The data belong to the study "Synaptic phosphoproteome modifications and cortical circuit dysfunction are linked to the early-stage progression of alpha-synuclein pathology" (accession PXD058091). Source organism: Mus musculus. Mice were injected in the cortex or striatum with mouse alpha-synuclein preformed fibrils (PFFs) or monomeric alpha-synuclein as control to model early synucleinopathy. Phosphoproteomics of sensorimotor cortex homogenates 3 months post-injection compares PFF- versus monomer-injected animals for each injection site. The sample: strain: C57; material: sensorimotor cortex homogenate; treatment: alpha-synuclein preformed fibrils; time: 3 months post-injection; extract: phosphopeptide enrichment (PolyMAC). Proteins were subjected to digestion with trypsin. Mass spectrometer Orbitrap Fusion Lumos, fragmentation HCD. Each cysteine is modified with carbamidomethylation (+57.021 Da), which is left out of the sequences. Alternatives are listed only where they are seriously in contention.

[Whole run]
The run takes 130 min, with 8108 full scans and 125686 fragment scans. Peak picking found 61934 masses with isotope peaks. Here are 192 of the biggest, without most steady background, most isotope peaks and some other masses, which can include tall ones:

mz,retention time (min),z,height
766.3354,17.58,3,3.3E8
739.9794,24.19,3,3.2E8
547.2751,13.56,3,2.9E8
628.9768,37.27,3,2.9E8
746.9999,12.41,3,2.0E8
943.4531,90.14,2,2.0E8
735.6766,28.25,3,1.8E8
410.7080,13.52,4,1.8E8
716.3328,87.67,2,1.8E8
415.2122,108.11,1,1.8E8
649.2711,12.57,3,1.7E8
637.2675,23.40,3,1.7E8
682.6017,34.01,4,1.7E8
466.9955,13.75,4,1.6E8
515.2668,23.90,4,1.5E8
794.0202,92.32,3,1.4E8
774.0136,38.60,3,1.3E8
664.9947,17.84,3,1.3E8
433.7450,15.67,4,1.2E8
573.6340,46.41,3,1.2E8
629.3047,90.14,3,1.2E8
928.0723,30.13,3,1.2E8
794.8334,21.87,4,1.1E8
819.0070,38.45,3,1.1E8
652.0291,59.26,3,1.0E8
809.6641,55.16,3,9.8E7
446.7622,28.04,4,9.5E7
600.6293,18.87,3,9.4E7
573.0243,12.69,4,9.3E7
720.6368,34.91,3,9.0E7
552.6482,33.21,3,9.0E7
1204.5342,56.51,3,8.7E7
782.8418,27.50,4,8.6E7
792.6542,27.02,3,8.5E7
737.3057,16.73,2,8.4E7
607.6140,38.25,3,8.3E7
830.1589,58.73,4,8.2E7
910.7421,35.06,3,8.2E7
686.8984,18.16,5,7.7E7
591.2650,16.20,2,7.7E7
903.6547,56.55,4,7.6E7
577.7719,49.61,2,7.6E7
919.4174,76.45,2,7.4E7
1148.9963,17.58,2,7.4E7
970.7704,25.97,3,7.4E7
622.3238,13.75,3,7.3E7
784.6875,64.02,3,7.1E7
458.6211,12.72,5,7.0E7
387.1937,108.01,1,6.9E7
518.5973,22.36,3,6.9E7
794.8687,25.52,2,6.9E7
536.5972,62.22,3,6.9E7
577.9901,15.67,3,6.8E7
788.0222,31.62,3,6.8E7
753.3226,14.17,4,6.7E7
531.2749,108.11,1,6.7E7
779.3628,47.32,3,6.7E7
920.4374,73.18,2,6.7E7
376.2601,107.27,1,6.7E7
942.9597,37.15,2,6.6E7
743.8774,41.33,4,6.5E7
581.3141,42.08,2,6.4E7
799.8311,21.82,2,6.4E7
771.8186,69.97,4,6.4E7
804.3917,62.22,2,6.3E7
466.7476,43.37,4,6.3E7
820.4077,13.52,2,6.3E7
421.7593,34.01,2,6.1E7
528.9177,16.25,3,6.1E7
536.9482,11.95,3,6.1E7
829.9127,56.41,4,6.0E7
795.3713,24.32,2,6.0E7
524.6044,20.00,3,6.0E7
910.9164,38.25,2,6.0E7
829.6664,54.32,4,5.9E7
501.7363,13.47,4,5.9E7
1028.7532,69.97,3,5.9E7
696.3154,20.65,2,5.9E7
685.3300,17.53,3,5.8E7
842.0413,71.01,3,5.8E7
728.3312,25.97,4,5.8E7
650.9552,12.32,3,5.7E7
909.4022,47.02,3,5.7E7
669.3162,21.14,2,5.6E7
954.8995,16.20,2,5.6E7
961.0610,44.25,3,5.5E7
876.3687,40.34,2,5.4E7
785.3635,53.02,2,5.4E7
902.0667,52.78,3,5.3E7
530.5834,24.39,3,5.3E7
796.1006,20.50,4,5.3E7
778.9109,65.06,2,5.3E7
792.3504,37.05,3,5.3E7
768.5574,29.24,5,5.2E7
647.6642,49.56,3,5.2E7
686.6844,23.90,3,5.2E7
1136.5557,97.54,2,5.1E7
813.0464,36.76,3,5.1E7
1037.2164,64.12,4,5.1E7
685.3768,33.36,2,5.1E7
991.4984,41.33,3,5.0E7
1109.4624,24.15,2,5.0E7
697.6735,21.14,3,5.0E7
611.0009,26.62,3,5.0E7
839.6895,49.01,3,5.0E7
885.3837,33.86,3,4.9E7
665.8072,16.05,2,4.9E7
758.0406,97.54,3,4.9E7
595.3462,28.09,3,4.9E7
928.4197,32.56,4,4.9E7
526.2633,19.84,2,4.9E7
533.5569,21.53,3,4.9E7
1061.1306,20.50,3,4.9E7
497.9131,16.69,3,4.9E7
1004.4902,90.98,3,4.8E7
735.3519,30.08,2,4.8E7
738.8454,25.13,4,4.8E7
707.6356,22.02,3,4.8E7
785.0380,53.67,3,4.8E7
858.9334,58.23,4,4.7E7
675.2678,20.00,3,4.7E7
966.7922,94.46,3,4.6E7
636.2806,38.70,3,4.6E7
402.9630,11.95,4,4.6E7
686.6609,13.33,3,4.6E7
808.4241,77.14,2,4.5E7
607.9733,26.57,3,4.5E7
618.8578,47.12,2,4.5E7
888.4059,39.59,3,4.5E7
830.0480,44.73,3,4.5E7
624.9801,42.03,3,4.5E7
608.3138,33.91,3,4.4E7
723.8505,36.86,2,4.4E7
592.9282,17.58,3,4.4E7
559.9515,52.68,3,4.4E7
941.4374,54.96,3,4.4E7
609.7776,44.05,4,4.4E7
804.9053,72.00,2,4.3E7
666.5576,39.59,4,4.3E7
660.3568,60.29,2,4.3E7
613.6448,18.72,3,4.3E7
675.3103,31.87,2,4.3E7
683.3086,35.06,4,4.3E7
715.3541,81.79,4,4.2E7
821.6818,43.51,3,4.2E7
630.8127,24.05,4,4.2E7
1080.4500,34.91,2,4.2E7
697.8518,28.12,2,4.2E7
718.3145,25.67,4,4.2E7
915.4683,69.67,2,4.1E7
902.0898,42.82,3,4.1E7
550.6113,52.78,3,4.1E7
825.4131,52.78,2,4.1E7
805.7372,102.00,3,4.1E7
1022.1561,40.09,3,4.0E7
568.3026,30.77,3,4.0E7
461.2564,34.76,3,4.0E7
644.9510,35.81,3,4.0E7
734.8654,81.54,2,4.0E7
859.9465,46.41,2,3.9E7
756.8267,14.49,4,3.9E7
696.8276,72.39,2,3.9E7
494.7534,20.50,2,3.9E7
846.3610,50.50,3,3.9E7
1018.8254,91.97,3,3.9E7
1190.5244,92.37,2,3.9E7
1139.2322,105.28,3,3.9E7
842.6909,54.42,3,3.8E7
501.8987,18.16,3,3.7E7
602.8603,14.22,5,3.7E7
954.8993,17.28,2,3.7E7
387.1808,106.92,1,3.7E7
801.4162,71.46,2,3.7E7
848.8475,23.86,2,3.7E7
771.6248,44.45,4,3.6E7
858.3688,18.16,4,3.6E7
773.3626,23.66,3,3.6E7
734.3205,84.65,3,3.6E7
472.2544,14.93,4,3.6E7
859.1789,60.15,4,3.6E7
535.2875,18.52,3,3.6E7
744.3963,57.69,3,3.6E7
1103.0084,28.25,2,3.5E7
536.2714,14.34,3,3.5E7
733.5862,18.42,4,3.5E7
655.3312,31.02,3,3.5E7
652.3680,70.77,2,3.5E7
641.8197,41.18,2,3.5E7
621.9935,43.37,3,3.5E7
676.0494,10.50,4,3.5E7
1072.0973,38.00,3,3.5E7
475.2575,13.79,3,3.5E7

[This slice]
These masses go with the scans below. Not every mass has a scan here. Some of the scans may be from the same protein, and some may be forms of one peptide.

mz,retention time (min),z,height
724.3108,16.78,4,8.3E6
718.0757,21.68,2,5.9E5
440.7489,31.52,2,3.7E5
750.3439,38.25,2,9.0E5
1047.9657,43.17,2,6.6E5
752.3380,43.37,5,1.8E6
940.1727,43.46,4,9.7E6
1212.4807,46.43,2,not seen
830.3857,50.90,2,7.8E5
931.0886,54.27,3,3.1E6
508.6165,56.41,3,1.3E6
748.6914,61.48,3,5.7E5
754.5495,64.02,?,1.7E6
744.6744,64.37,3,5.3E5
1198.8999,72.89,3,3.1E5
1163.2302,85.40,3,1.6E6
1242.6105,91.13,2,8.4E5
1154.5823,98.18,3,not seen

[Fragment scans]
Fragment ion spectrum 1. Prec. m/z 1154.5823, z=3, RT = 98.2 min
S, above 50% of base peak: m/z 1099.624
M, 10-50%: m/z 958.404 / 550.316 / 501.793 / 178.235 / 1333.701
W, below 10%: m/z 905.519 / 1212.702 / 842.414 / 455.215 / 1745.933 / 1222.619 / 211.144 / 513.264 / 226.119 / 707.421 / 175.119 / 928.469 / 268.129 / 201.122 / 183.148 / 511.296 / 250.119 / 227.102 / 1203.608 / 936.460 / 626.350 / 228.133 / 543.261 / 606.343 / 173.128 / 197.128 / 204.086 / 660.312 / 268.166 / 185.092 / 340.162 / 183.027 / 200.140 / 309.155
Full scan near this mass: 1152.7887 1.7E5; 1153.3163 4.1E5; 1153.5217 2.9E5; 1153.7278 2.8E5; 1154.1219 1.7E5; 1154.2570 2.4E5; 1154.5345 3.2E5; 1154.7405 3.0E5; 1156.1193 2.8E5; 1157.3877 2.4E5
Match: HGLS[Phospho]SVDSLPLDELPS[Phospho]TVQLLPPPTPVPAPAR via the M+1 peak, 0.20; HGLSS[Phospho]VDSLPLDELPS[Phospho]TVQLLPPPTPVPAPAR via the M+1 peak, 0.15; HGLS[Phospho]SVDSLPLDELPST[Phospho]VQLLPPPTPVPAPAR via the M+1 peak, 0.10; HGLSS[Phospho]VDSLPLDELPST[Phospho]VQLLPPPTPVPAPAR via the M+1 peak, 0.10
Same sequence; the site is what is uncertain.
Source protein: Proline-rich transmembrane protein 3 (Prrt3, Q6PE13), if the peptide is right
Fragment matches, taking the likeliest candidate:
m/z 173.128: internal SL-CO
m/z 175.119: y1
m/z 183.148: internal LP-CO
m/z 197.128: internal PV
m/z 200.140: internal VQ-CO
m/z 201.122: internal SL
m/z 211.144: internal LP
m/z 228.133: internal VQ
m/z 268.166: internal VPA
m/z 455.215: internal PLDE
m/z 501.793: y10 2+
m/z 511.296: y5
m/z 550.316: y11 2+
m/z 707.421: y7
m/z 905.519: y9
m/z 958.404: b9-H2O
m/z 1099.624: y11
m/z 1203.608: b12-H3PO4
m/z 1212.702: y12

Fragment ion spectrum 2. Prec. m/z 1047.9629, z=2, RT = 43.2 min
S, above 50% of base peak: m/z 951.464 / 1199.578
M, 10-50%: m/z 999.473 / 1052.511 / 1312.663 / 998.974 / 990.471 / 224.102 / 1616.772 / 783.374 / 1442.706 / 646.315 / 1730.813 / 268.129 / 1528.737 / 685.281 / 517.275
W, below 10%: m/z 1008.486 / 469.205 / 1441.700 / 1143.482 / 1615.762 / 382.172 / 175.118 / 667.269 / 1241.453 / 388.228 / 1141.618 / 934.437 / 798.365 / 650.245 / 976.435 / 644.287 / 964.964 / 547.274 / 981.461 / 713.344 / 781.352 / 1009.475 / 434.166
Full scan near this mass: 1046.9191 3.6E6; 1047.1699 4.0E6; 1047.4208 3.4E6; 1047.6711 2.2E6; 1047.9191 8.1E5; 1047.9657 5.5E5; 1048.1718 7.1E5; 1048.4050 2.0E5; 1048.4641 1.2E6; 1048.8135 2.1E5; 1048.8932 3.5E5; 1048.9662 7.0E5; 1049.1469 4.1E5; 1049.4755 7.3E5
Match: S[Phospho]PTNSSEIFTPAHEENVR, 0.90; SPT[Phospho]NSSEIFTPAHEENVR, 0.10
Same sequence; the site is what is uncertain.
Source protein: Mapk-regulated corepressor-interacting protein 1 (Mcrip1, Q3UGS4)
Fragment matches, taking the likeliest candidate:
m/z 175.118: y1
m/z 268.129: b3-H3PO4
m/z 382.172: b4-H3PO4
m/z 388.228: y3
m/z 469.205: b5-H3PO4
m/z 517.275: y4
m/z 646.315: y5
m/z 685.281: b7-H3PO4
m/z 783.374: y6
m/z 798.365: b8-H3PO4
m/z 934.437: y8-NH3
m/z 951.464: y8
m/z 998.974: prec-H3PO4 2+
m/z 999.473: prec-H3PO4 2+ isotope
m/z 1052.511: y9
m/z 1199.578: y10
m/z 1312.663: y11
m/z 1441.700: y12
m/z 1442.706: y12 isotope
m/z 1528.737: y13
m/z 1615.762: y14
m/z 1616.772: y14 isotope

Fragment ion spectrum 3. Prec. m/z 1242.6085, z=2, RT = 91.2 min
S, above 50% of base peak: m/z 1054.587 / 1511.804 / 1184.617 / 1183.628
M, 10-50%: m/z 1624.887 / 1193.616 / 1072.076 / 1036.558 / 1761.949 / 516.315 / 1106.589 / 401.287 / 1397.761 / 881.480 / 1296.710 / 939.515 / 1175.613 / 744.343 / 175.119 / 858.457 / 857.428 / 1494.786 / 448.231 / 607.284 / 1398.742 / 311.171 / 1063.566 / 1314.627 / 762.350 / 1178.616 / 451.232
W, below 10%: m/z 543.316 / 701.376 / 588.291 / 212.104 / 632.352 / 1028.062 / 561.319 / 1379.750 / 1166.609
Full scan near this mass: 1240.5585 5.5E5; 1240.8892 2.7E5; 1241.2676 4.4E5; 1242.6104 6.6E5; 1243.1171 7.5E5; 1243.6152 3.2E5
Match: SSS[Phospho]APNVHINTIEPVNIDDLIR, 0.75; S[Phospho]SSAPNVHINTIEPVNIDDLIR, 0.20
Same sequence; the site is what is uncertain.
Source protein: Serine/threonine-protein kinase B-raf (Braf, P28028)
Fragment matches, taking the likeliest candidate:
m/z 175.119: y1
m/z 212.104: internal PN
m/z 311.171: internal PNV
m/z 401.287: y3
m/z 448.231: internal PNVH
m/z 516.315: y4
m/z 762.350: b8-H3PO4
m/z 881.480: y15 2+
m/z 1036.558: y18 2+
m/z 1054.587: y9
m/z 1063.566: y19-NH3 2+
m/z 1072.076: y19 2+
m/z 1106.589: y20-H3PO4 2+
m/z 1166.609: y10-NH3
m/z 1183.628: y10
m/z 1193.616: prec-H3PO4 2+
m/z 1296.710: y11
m/z 1379.750: y12-H2O
m/z 1397.761: y12
m/z 1494.786: y13-NH3
m/z 1511.804: y13
m/z 1624.887: y14
m/z 1761.949: y15

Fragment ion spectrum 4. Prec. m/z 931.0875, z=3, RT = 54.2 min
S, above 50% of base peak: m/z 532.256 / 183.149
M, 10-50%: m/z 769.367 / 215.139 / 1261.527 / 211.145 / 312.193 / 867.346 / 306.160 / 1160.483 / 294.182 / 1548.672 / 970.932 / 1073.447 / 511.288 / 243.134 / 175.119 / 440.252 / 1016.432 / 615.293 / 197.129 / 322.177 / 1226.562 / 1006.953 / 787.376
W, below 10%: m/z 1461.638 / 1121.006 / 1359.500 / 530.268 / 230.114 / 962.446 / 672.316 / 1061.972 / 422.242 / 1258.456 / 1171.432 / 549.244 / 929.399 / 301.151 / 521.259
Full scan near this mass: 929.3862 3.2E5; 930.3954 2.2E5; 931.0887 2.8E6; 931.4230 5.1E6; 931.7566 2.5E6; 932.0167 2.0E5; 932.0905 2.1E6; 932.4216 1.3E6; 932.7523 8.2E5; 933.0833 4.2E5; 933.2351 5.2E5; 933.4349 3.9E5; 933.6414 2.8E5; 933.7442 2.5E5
Match: ELPLTQAPSAHSSITSGSCPGT[Phospho]PEMR, 0.99
Source protein: Protein TANC2 (Tanc2, A2A690)
Fragment matches:
m/z 175.119: y1
m/z 183.149: internal LP-CO
m/z 211.145: internal LP
m/z 215.139: a2
m/z 230.114: internal TQ
m/z 243.134: b2
m/z 301.151: internal TQA
m/z 306.160: y2
m/z 312.193: a3
m/z 322.177: b3-H2O
m/z 440.252: internal PLTQ
m/z 511.288: internal PLTQA
m/z 532.256: y4
m/z 615.293: y5-H3PO4
m/z 672.316: y6-H3PO4
m/z 769.367: y7-H3PO4
m/z 867.346: y7
m/z 929.399: y8-H3PO4
m/z 970.932: y19-H3PO4 2+
m/z 1016.432: y9-H3PO4
m/z 1073.447: y10-H3PO4
m/z 1121.006: y22-H3PO4 2+
m/z 1160.483: y11-H3PO4
m/z 1171.432: y10
m/z 1258.456: y11
m/z 1261.527: y12-H3PO4
m/z 1359.500: y12
m/z 1461.638: y14-H3PO4
m/z 1548.672: y15-H3PO4

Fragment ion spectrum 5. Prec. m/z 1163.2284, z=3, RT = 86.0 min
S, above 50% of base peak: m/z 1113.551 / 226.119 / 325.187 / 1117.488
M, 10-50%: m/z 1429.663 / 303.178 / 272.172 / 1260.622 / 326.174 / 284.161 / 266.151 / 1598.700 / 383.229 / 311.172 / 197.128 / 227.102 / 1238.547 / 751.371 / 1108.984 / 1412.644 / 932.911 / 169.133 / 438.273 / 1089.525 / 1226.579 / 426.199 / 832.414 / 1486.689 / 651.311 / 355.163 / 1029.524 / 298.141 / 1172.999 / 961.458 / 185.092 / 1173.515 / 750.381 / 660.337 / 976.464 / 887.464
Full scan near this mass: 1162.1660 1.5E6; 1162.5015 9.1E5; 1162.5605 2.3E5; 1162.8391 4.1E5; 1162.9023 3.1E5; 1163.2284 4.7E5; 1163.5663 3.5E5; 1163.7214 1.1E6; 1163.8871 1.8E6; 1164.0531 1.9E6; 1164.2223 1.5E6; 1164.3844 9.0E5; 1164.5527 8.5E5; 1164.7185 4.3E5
Match: S[Phospho]SSAPNVHINTIEPVNIDEKFPEVELQDQR via the M+2 peak, 0.35; SSS[Phospho]APNVHINTIEPVNIDEKFPEVELQDQR via the M+2 peak, 0.15; SS[Phospho]SAPNVHINTIEPVNIDEKFPEVELQDQR via the M+2 peak, 0.10
Same sequence; the site is what is uncertain.
Source protein: a variant or close relative of Serine/threonine-protein kinase B-raf (Braf, P28028), if the peptide is right
Fragment matches, taking the likeliest candidate:
m/z 303.178: y2
m/z 311.172: internal PNV
m/z 326.174: internal EPV
m/z 750.381: y12-H2O 2+
m/z 887.464: y7
m/z 1113.551: y9
m/z 1226.579: b22-H2O 2+
m/z 1260.622: y10
m/z 1412.644: b13-H2O

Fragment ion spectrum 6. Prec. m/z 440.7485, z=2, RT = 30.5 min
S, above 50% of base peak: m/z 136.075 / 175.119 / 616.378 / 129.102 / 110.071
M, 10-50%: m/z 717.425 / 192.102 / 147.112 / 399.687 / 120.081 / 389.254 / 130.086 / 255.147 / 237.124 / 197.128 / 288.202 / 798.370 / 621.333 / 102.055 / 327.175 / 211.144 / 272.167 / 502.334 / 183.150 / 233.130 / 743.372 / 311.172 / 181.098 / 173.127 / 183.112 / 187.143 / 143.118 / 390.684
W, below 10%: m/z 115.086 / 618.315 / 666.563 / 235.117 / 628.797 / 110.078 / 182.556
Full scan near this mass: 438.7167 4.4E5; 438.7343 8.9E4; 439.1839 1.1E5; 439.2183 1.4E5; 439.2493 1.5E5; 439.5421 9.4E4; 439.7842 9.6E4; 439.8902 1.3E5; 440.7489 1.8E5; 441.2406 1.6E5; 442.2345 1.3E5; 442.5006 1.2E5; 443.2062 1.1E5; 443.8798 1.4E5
Match: YTNLTLR, 0.98
Source protein: WD repeat-containing protein 1 (Wdr1, O88342)
Fragment matches:
m/z 136.075: immonium Y
m/z 175.119: y1
m/z 237.124: a2
m/z 288.202: y2
m/z 389.254: y3
m/z 502.334: y4
m/z 616.378: y5
m/z 717.425: y6

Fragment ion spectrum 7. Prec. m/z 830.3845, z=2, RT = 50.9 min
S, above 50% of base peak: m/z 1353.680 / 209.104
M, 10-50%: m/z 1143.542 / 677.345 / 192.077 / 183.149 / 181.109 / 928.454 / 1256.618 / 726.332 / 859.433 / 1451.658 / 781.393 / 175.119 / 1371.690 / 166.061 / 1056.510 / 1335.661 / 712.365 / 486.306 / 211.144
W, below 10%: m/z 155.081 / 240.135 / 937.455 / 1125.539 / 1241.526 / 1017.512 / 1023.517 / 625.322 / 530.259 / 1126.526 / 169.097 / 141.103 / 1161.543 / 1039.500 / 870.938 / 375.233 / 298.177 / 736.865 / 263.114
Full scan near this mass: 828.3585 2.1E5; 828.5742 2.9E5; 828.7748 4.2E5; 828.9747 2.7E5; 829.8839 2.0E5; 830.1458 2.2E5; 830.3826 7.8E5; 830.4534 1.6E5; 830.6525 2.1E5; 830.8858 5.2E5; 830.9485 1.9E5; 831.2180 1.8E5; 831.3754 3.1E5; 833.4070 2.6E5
Match: AHPLSQS[Phospho]FSSYSIR, 0.98
Source protein: Tumor protein D52-like 2 (Tpd52l2, A2AUD5)
Fragment matches:
m/z 175.119: y1
m/z 181.109: a2
m/z 183.149: internal PL-CO
m/z 209.104: b2
m/z 211.144: internal PL
m/z 298.177: internal PLS
m/z 375.233: y3
m/z 677.345: y12-H3PO4 2+
m/z 712.365: y6
m/z 726.332: y12 2+
m/z 781.393: prec-H3PO4 2+
m/z 859.433: y7
m/z 928.454: y8-H3PO4
m/z 937.455: b9-H3PO4
m/z 1056.510: y9-H3PO4
m/z 1143.542: y10-H3PO4
m/z 1241.526: y10
m/z 1256.618: y11-H3PO4
m/z 1353.680: y12-H3PO4
m/z 1451.658: y12

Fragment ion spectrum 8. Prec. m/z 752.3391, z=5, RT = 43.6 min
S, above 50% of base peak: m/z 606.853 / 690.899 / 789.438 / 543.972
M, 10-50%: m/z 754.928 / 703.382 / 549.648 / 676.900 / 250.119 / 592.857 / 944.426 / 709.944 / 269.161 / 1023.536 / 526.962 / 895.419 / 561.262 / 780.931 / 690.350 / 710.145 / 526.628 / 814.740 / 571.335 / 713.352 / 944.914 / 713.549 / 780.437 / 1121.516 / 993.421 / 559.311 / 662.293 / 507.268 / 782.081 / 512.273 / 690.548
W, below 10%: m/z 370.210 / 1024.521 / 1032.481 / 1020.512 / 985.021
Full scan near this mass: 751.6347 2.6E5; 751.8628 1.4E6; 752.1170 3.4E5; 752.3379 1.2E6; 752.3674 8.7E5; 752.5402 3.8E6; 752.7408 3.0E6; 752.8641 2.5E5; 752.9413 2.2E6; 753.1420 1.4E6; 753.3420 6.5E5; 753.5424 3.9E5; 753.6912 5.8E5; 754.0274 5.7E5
Match: AQGIRPRPPPAAPAQS[Phospho]PPQS[Phospho]PAHS[Phospho]PPGS[Phospho]PVHTHI, 0.85
Source protein: Copine-5 (Cpne5, Q8JZW4)
Fragment matches:
m/z 269.161: y2
m/z 370.210: b4
m/z 507.268: y4
m/z 512.273: y10-H3PO4 2+
m/z 561.262: y10 2+
m/z 571.335: b11 2+
m/z 606.853: b12 2+
m/z 690.899: b14 2+
m/z 754.928: b15 2+
m/z 789.438: b16-H3PO4 2+
m/z 944.426: b26 3+
m/z 1023.536: y10-H3PO4
m/z 1121.516: y10

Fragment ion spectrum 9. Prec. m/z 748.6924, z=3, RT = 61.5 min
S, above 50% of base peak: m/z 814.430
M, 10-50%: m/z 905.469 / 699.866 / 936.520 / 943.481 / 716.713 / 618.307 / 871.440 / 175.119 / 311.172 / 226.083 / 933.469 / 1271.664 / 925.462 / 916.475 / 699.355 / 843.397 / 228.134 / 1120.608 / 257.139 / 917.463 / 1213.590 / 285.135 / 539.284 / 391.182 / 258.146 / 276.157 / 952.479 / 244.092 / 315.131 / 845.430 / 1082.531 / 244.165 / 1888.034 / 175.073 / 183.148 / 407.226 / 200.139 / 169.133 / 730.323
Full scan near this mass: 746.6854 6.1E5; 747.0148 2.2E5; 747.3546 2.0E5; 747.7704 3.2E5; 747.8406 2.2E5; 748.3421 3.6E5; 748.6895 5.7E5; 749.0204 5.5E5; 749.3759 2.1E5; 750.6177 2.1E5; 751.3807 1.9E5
Match: SSS[Phospho]APNVHINTIEPVNIDEK, 0.70; S[Phospho]SSAPNVHINTIEPVNIDEK, 0.10; SS[Phospho]SAPNVHINTIEPVNIDEK, 0.10
Same sequence; the site is what is uncertain.
Source protein: a variant or close relative of Serine/threonine-protein kinase B-raf (Braf, P28028)
Fragment matches, taking the likeliest candidate:
m/z 175.073: b2
m/z 244.092: b3-H3PO4
m/z 258.146: y2-H2O
m/z 276.157: y2
m/z 311.172: internal PNV
m/z 315.131: b4-H3PO4
m/z 391.182: y3
m/z 539.284: internal PVNID
m/z 618.307: y5
m/z 699.355: y6-H2O
m/z 814.430: y7
m/z 916.475: y16 2+
m/z 925.462: y8-H2O
m/z 943.481: y8
m/z 1271.664: y11

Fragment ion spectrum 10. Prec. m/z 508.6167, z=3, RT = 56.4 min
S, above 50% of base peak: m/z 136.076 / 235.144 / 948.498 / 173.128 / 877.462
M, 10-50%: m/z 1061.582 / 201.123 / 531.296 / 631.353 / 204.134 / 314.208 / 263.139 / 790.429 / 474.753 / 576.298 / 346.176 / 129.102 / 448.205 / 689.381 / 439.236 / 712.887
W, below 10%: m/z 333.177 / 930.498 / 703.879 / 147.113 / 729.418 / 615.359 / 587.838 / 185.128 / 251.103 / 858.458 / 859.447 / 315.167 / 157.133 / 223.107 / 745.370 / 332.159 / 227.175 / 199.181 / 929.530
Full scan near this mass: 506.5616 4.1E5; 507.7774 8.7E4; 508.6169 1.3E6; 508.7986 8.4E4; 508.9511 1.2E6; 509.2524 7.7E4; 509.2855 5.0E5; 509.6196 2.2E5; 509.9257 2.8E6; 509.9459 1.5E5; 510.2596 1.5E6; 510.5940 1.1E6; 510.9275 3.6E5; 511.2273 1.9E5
Match: VYSILASTLKDEGK, 0.99
Source protein: WD repeat-containing protein 1 (Wdr1, O88342)
Fragment matches:
m/z 129.102: y1-H2O
m/z 136.076: immonium Y
m/z 147.113: y1
m/z 157.133: internal LA-CO
m/z 173.128: internal SI-CO
m/z 185.128: internal LA
m/z 199.181: internal IL-CO
m/z 201.123: internal SI
m/z 204.134: y2
m/z 223.107: internal YS-CO
m/z 227.175: internal IL
m/z 235.144: a2
m/z 251.103: internal YS
m/z 263.139: b2
m/z 314.208: internal SIL
m/z 315.167: y3-H2O
m/z 332.159: b3-H2O
m/z 333.177: y3
m/z 439.236: y8 2+
m/z 448.205: y4
m/z 474.753: y9 2+
m/z 531.296: y10 2+
m/z 576.298: y5
m/z 587.838: y11 2+
m/z 631.353: y12 2+
m/z 689.381: y6
m/z 703.879: y13-H2O 2+
m/z 712.887: y13 2+
m/z 790.429: y7
m/z 859.447: y8-H2O
m/z 877.462: y8
m/z 948.498: y9
m/z 1061.582: y10

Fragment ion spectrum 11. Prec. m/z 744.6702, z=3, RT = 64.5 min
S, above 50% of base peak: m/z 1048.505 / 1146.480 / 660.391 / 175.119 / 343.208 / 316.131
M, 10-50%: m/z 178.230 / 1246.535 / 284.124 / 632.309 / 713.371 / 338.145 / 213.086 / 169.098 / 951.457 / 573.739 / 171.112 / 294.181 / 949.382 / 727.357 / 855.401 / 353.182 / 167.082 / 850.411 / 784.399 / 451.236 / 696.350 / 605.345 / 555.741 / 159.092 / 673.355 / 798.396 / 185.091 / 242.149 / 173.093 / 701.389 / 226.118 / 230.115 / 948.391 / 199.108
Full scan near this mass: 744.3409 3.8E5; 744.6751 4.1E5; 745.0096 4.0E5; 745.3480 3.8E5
Match: WEIAAAAAETAPTSTYSS[Phospho]PAR via the M+1 peak, 0.60; WEIAAAAAETAPTSTYS[Phospho]SPAR via the M+1 peak, 0.20
Same sequence; the site is what is uncertain.
Source protein: a variant or close relative of Heat shock 70 kDa protein 12A (Hspa12a, Q8K0U4)
Fragment matches, taking the likeliest candidate:
m/z 159.092: immonium W
m/z 175.119: y1
m/z 316.131: b2
m/z 343.208: y3
m/z 573.739: y10 2+
m/z 713.371: b7
m/z 784.399: b8
m/z 850.411: y8-H3PO4
m/z 948.391: y8
m/z 951.457: y9-H3PO4
m/z 1048.505: y10-H3PO4
m/z 1146.480: y10

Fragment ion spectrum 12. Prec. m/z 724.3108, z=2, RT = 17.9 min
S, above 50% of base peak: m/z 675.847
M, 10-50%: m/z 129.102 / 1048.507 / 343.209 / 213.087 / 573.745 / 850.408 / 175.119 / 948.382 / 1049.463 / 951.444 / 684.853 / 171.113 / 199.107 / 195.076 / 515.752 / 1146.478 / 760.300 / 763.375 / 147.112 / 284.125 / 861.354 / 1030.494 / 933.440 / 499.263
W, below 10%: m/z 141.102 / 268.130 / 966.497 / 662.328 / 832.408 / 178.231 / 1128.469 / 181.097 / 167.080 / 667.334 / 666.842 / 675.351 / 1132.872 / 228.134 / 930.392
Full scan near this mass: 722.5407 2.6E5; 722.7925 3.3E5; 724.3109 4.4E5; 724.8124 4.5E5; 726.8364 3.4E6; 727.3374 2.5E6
Match: ETAPTSTYSS[Phospho]PAR, 0.85; ETAPTSTYS[Phospho]SPAR, 0.15
Same sequence; the site is what is uncertain.
Source protein: Heat shock 70 kDa protein 12A (Hspa12a, Q8K0U4)
Fragment matches, taking the likeliest candidate:
m/z 171.113: internal PT-CO
m/z 175.119: y1
m/z 181.097: internal PT-H2O
m/z 199.107: internal PT
m/z 213.087: b2-H2O
m/z 284.125: b3-H2O
m/z 343.209: y3
m/z 499.263: y5-H3PO4
m/z 573.745: y10 2+
m/z 662.328: y6-H3PO4
m/z 760.300: y6
m/z 763.375: y7-H3PO4
m/z 850.408: y8-H3PO4
m/z 861.354: y7
m/z 948.382: y8
m/z 1048.507: y10-H3PO4
m/z 1128.469: y10-H2O
m/z 1146.478: y10

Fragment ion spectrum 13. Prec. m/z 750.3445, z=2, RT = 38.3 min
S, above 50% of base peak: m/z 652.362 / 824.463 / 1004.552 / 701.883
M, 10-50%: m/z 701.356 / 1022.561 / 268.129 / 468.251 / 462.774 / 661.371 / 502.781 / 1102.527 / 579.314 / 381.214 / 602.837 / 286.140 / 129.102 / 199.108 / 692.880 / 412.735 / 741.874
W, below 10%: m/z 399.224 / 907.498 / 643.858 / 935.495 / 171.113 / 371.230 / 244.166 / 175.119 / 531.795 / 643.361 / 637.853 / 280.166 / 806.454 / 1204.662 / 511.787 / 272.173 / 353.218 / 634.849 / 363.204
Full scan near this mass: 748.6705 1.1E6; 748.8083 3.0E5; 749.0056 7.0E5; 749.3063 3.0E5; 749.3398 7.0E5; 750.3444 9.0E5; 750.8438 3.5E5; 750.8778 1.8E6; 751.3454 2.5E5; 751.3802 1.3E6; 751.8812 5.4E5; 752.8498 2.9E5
Match: GLAS[Phospho]S[Phospho]PTGGALRPR, 0.90
Source protein: Proline-rich transmembrane protein 3 (Prrt3, Q6PE13)
Fragment matches:
m/z 171.113: b2
m/z 175.119: y1
m/z 272.173: y2
m/z 462.774: y9 2+
m/z 701.356: prec-H3PO4 2+
m/z 907.498: y9-NH3

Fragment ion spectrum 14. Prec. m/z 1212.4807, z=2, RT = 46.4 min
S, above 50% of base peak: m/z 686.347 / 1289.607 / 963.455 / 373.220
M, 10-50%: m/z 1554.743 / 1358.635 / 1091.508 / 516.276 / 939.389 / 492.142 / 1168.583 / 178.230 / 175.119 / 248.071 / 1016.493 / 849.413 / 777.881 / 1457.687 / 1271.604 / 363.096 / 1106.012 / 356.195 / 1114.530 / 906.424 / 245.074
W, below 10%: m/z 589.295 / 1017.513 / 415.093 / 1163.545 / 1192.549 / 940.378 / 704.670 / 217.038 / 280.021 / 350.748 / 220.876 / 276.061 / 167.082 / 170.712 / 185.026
Match: SCDELS[Phospho]PVS[Phospho]PTQGGYPSEPTR, 0.99
Source protein: Protein TANC2 (Tanc2, A2A690)
Fragment matches:
m/z 175.119: y1
m/z 248.071: b2
m/z 356.195: y3-NH3
m/z 363.096: b3
m/z 373.220: y3
m/z 492.142: b4
m/z 589.295: y5
m/z 686.347: y6
m/z 777.881: y15-H3PO4 2+
m/z 849.413: y7
m/z 906.424: y8
m/z 963.455: y9
m/z 1091.508: y10
m/z 1192.549: y11
m/z 1271.604: y12-H2O
m/z 1289.607: y12
m/z 1358.635: y13-H3PO4
m/z 1457.687: y14-H3PO4
m/z 1554.743: y15-H3PO4

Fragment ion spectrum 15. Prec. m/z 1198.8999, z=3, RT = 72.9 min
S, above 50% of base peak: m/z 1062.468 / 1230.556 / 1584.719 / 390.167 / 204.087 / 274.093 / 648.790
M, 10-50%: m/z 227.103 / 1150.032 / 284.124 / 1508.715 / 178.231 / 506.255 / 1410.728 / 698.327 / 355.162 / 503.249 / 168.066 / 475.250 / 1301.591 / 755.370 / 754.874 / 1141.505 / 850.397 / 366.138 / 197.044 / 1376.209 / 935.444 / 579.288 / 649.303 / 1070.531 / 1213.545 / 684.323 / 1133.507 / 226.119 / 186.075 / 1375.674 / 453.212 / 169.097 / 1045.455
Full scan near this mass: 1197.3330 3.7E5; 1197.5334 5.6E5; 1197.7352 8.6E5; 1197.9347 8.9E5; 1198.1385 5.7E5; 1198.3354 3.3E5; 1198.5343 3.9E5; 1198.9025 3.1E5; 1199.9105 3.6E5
Match: S[Phospho]LHTASPSHGIQVLPEYLPADAPAPDQTDSSGQK, 0.55; SLHTAS[Phospho]PSHGIQVLPEYLPADAPAPDQTDSSGQK, 0.25; SLHT[Phospho]ASPSHGIQVLPEYLPADAPAPDQTDSSGQK, 0.05
Same sequence; the site is what is uncertain.
Source protein: Membrane-associated guanylate kinase, WW and PDZ domain-containing protein 1 (Magi1, Q6RHR9)
Fragment matches, taking the likeliest candidate:
m/z 169.097: internal PA
m/z 227.103: internal PE
m/z 284.124: internal PAD
m/z 355.162: internal PADA
m/z 390.167: internal PEY
m/z 503.249: internal LPEY
m/z 506.255: y5
m/z 579.288: b6-H3PO4
m/z 648.790: b12 2+
m/z 698.327: b13 2+
m/z 754.874: b14 2+
m/z 755.370: b14 2+ isotope
m/z 850.397: y8
m/z 1045.455: y10-NH3
m/z 1062.468: y10
m/z 1070.531: b11-H3PO4
m/z 1133.507: y11
m/z 1213.545: y12-NH3
m/z 1230.556: y12
m/z 1301.591: y13
m/z 1410.728: b14-H3PO4
m/z 1508.715: b14
m/z 1584.719: y16

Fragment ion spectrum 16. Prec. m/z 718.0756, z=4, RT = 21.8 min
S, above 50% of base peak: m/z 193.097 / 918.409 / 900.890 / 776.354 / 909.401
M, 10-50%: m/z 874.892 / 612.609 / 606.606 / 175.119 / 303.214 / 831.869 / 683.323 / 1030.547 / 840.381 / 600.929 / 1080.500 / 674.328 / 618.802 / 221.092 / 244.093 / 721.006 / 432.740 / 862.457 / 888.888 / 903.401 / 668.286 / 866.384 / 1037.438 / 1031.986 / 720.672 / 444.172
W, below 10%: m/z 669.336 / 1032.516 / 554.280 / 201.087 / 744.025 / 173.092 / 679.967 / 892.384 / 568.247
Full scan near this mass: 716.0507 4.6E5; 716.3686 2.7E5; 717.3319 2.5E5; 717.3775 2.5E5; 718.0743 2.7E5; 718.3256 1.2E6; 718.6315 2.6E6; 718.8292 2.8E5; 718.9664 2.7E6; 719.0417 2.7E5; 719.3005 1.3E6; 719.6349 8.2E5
Match: AENEVPS[Phospho]PASSHHSSNQPASLTEEKR, 0.65; AENEVPSPAS[Phospho]SHHSSNQPASLTEEKR, 0.05; AENEVPSPASSHHS[Phospho]SNQPASLTEEKR, 0.05; AENEVPSPASS[Phospho]HHSSNQPASLTEEKR, 0.05
Same sequence; the site is what is uncertain.
Source protein: Membrane-associated guanylate kinase, WW and PDZ domain-containing protein 1 (Magi1, Q6RHR9)
Fragment matches, taking the likeliest candidate:
m/z 173.092: a2
m/z 175.119: y1
m/z 201.087: b2
m/z 303.214: y2
m/z 444.172: b4
m/z 776.354: y21 3+
m/z 862.457: y7
m/z 1030.547: y9
m/z 1031.986: y19 2+

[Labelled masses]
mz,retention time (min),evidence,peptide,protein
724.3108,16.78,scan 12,ETAPTSTYSS[Phospho]PAR (site uncertain),Hspa12a
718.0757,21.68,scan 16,AENEVPS[Phospho]PASSHHSSNQPASLTEEKR (site uncertain),Magi1
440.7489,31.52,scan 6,YTNLTLR,Wdr1
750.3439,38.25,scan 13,GLAS[Phospho]S[Phospho]PTGGALRPR,Prrt3
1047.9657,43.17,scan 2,S[Phospho]PTNSSEIFTPAHEENVR (site uncertain),Mcrip1
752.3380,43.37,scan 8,AQGIRPRPPPAAPAQS[Phospho]PPQS[Phospho]PAHS[Phospho]PPGS[Phospho]PVHTHI,Cpne5
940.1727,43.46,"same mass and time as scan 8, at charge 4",AQGIRPRPPPAAPAQS[Phospho]PPQS[Phospho]PAHS[Phospho]PPGS[Phospho]PVHTHI,Cpne5
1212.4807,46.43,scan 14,SCDELS[Phospho]PVS[Phospho]PTQGGYPSEPTR,Tanc2
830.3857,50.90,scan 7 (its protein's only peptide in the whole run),AHPLSQS[Phospho]FSSYSIR,Tpd52l2 (rests on one peptide)
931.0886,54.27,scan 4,ELPLTQAPSAHSSITSGSCPGT[Phospho]PEMR,Tanc2
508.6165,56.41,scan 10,VYSILASTLKDEGK,Wdr1
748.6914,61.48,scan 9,SSS[Phospho]APNVHINTIEPVNIDEK (site uncertain),a variant or close relative of Braf
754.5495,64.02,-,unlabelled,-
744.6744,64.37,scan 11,WEIAAAAAETAPTSTYSS[Phospho]PAR via the M+1 peak (site uncertain),a variant or close relative of Hspa12a
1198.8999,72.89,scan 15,S[Phospho]LHTASPSHGIQVLPEYLPADAPAPDQTDSSGQK (site uncertain),Magi1
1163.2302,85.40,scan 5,S[Phospho]SSAPNVHINTIEPVNIDEKFPEVELQDQR via the M+2 peak (only a guess),"a variant or close relative of Braf, if the peptide is right"
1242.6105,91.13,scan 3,SSS[Phospho]APNVHINTIEPVNIDDLIR (site uncertain),Braf
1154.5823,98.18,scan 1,HGLS[Phospho]SVDSLPLDELPS[Phospho]TVQLLPPPTPVPAPAR via the M+1 peak (only a guess),"Prrt3, if the peptide is right"

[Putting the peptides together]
- Scans 3 and 9: 2 peptides of Serine/threonine-protein kinase B-raf (Braf, P28028) or of its close relatives. Scan 5 may belong here too.
- Scans 4 and 14: 2 peptides of Protein TANC2 (Tanc2, A2A690). These scans cover residues 413-438 and 1823-1843 of its 1994 residues.
- Scans 6 and 10: 2 peptides of WD repeat-containing protein 1 (Wdr1, O88342). These scans cover residues 390-396 and 471-484 of its 606 residues.
- Scans 11 and 12: 2 peptides of Heat shock 70 kDa protein 12A (Hspa12a, Q8K0U4) or of its close relatives.
- Scans 15 and 16: 2 peptides of Membrane-associated guanylate kinase, WW and PDZ domain-containing protein 1 (Magi1, Q6RHR9). These scans cover residues 746-779 and 924-949 of its 1471 residues.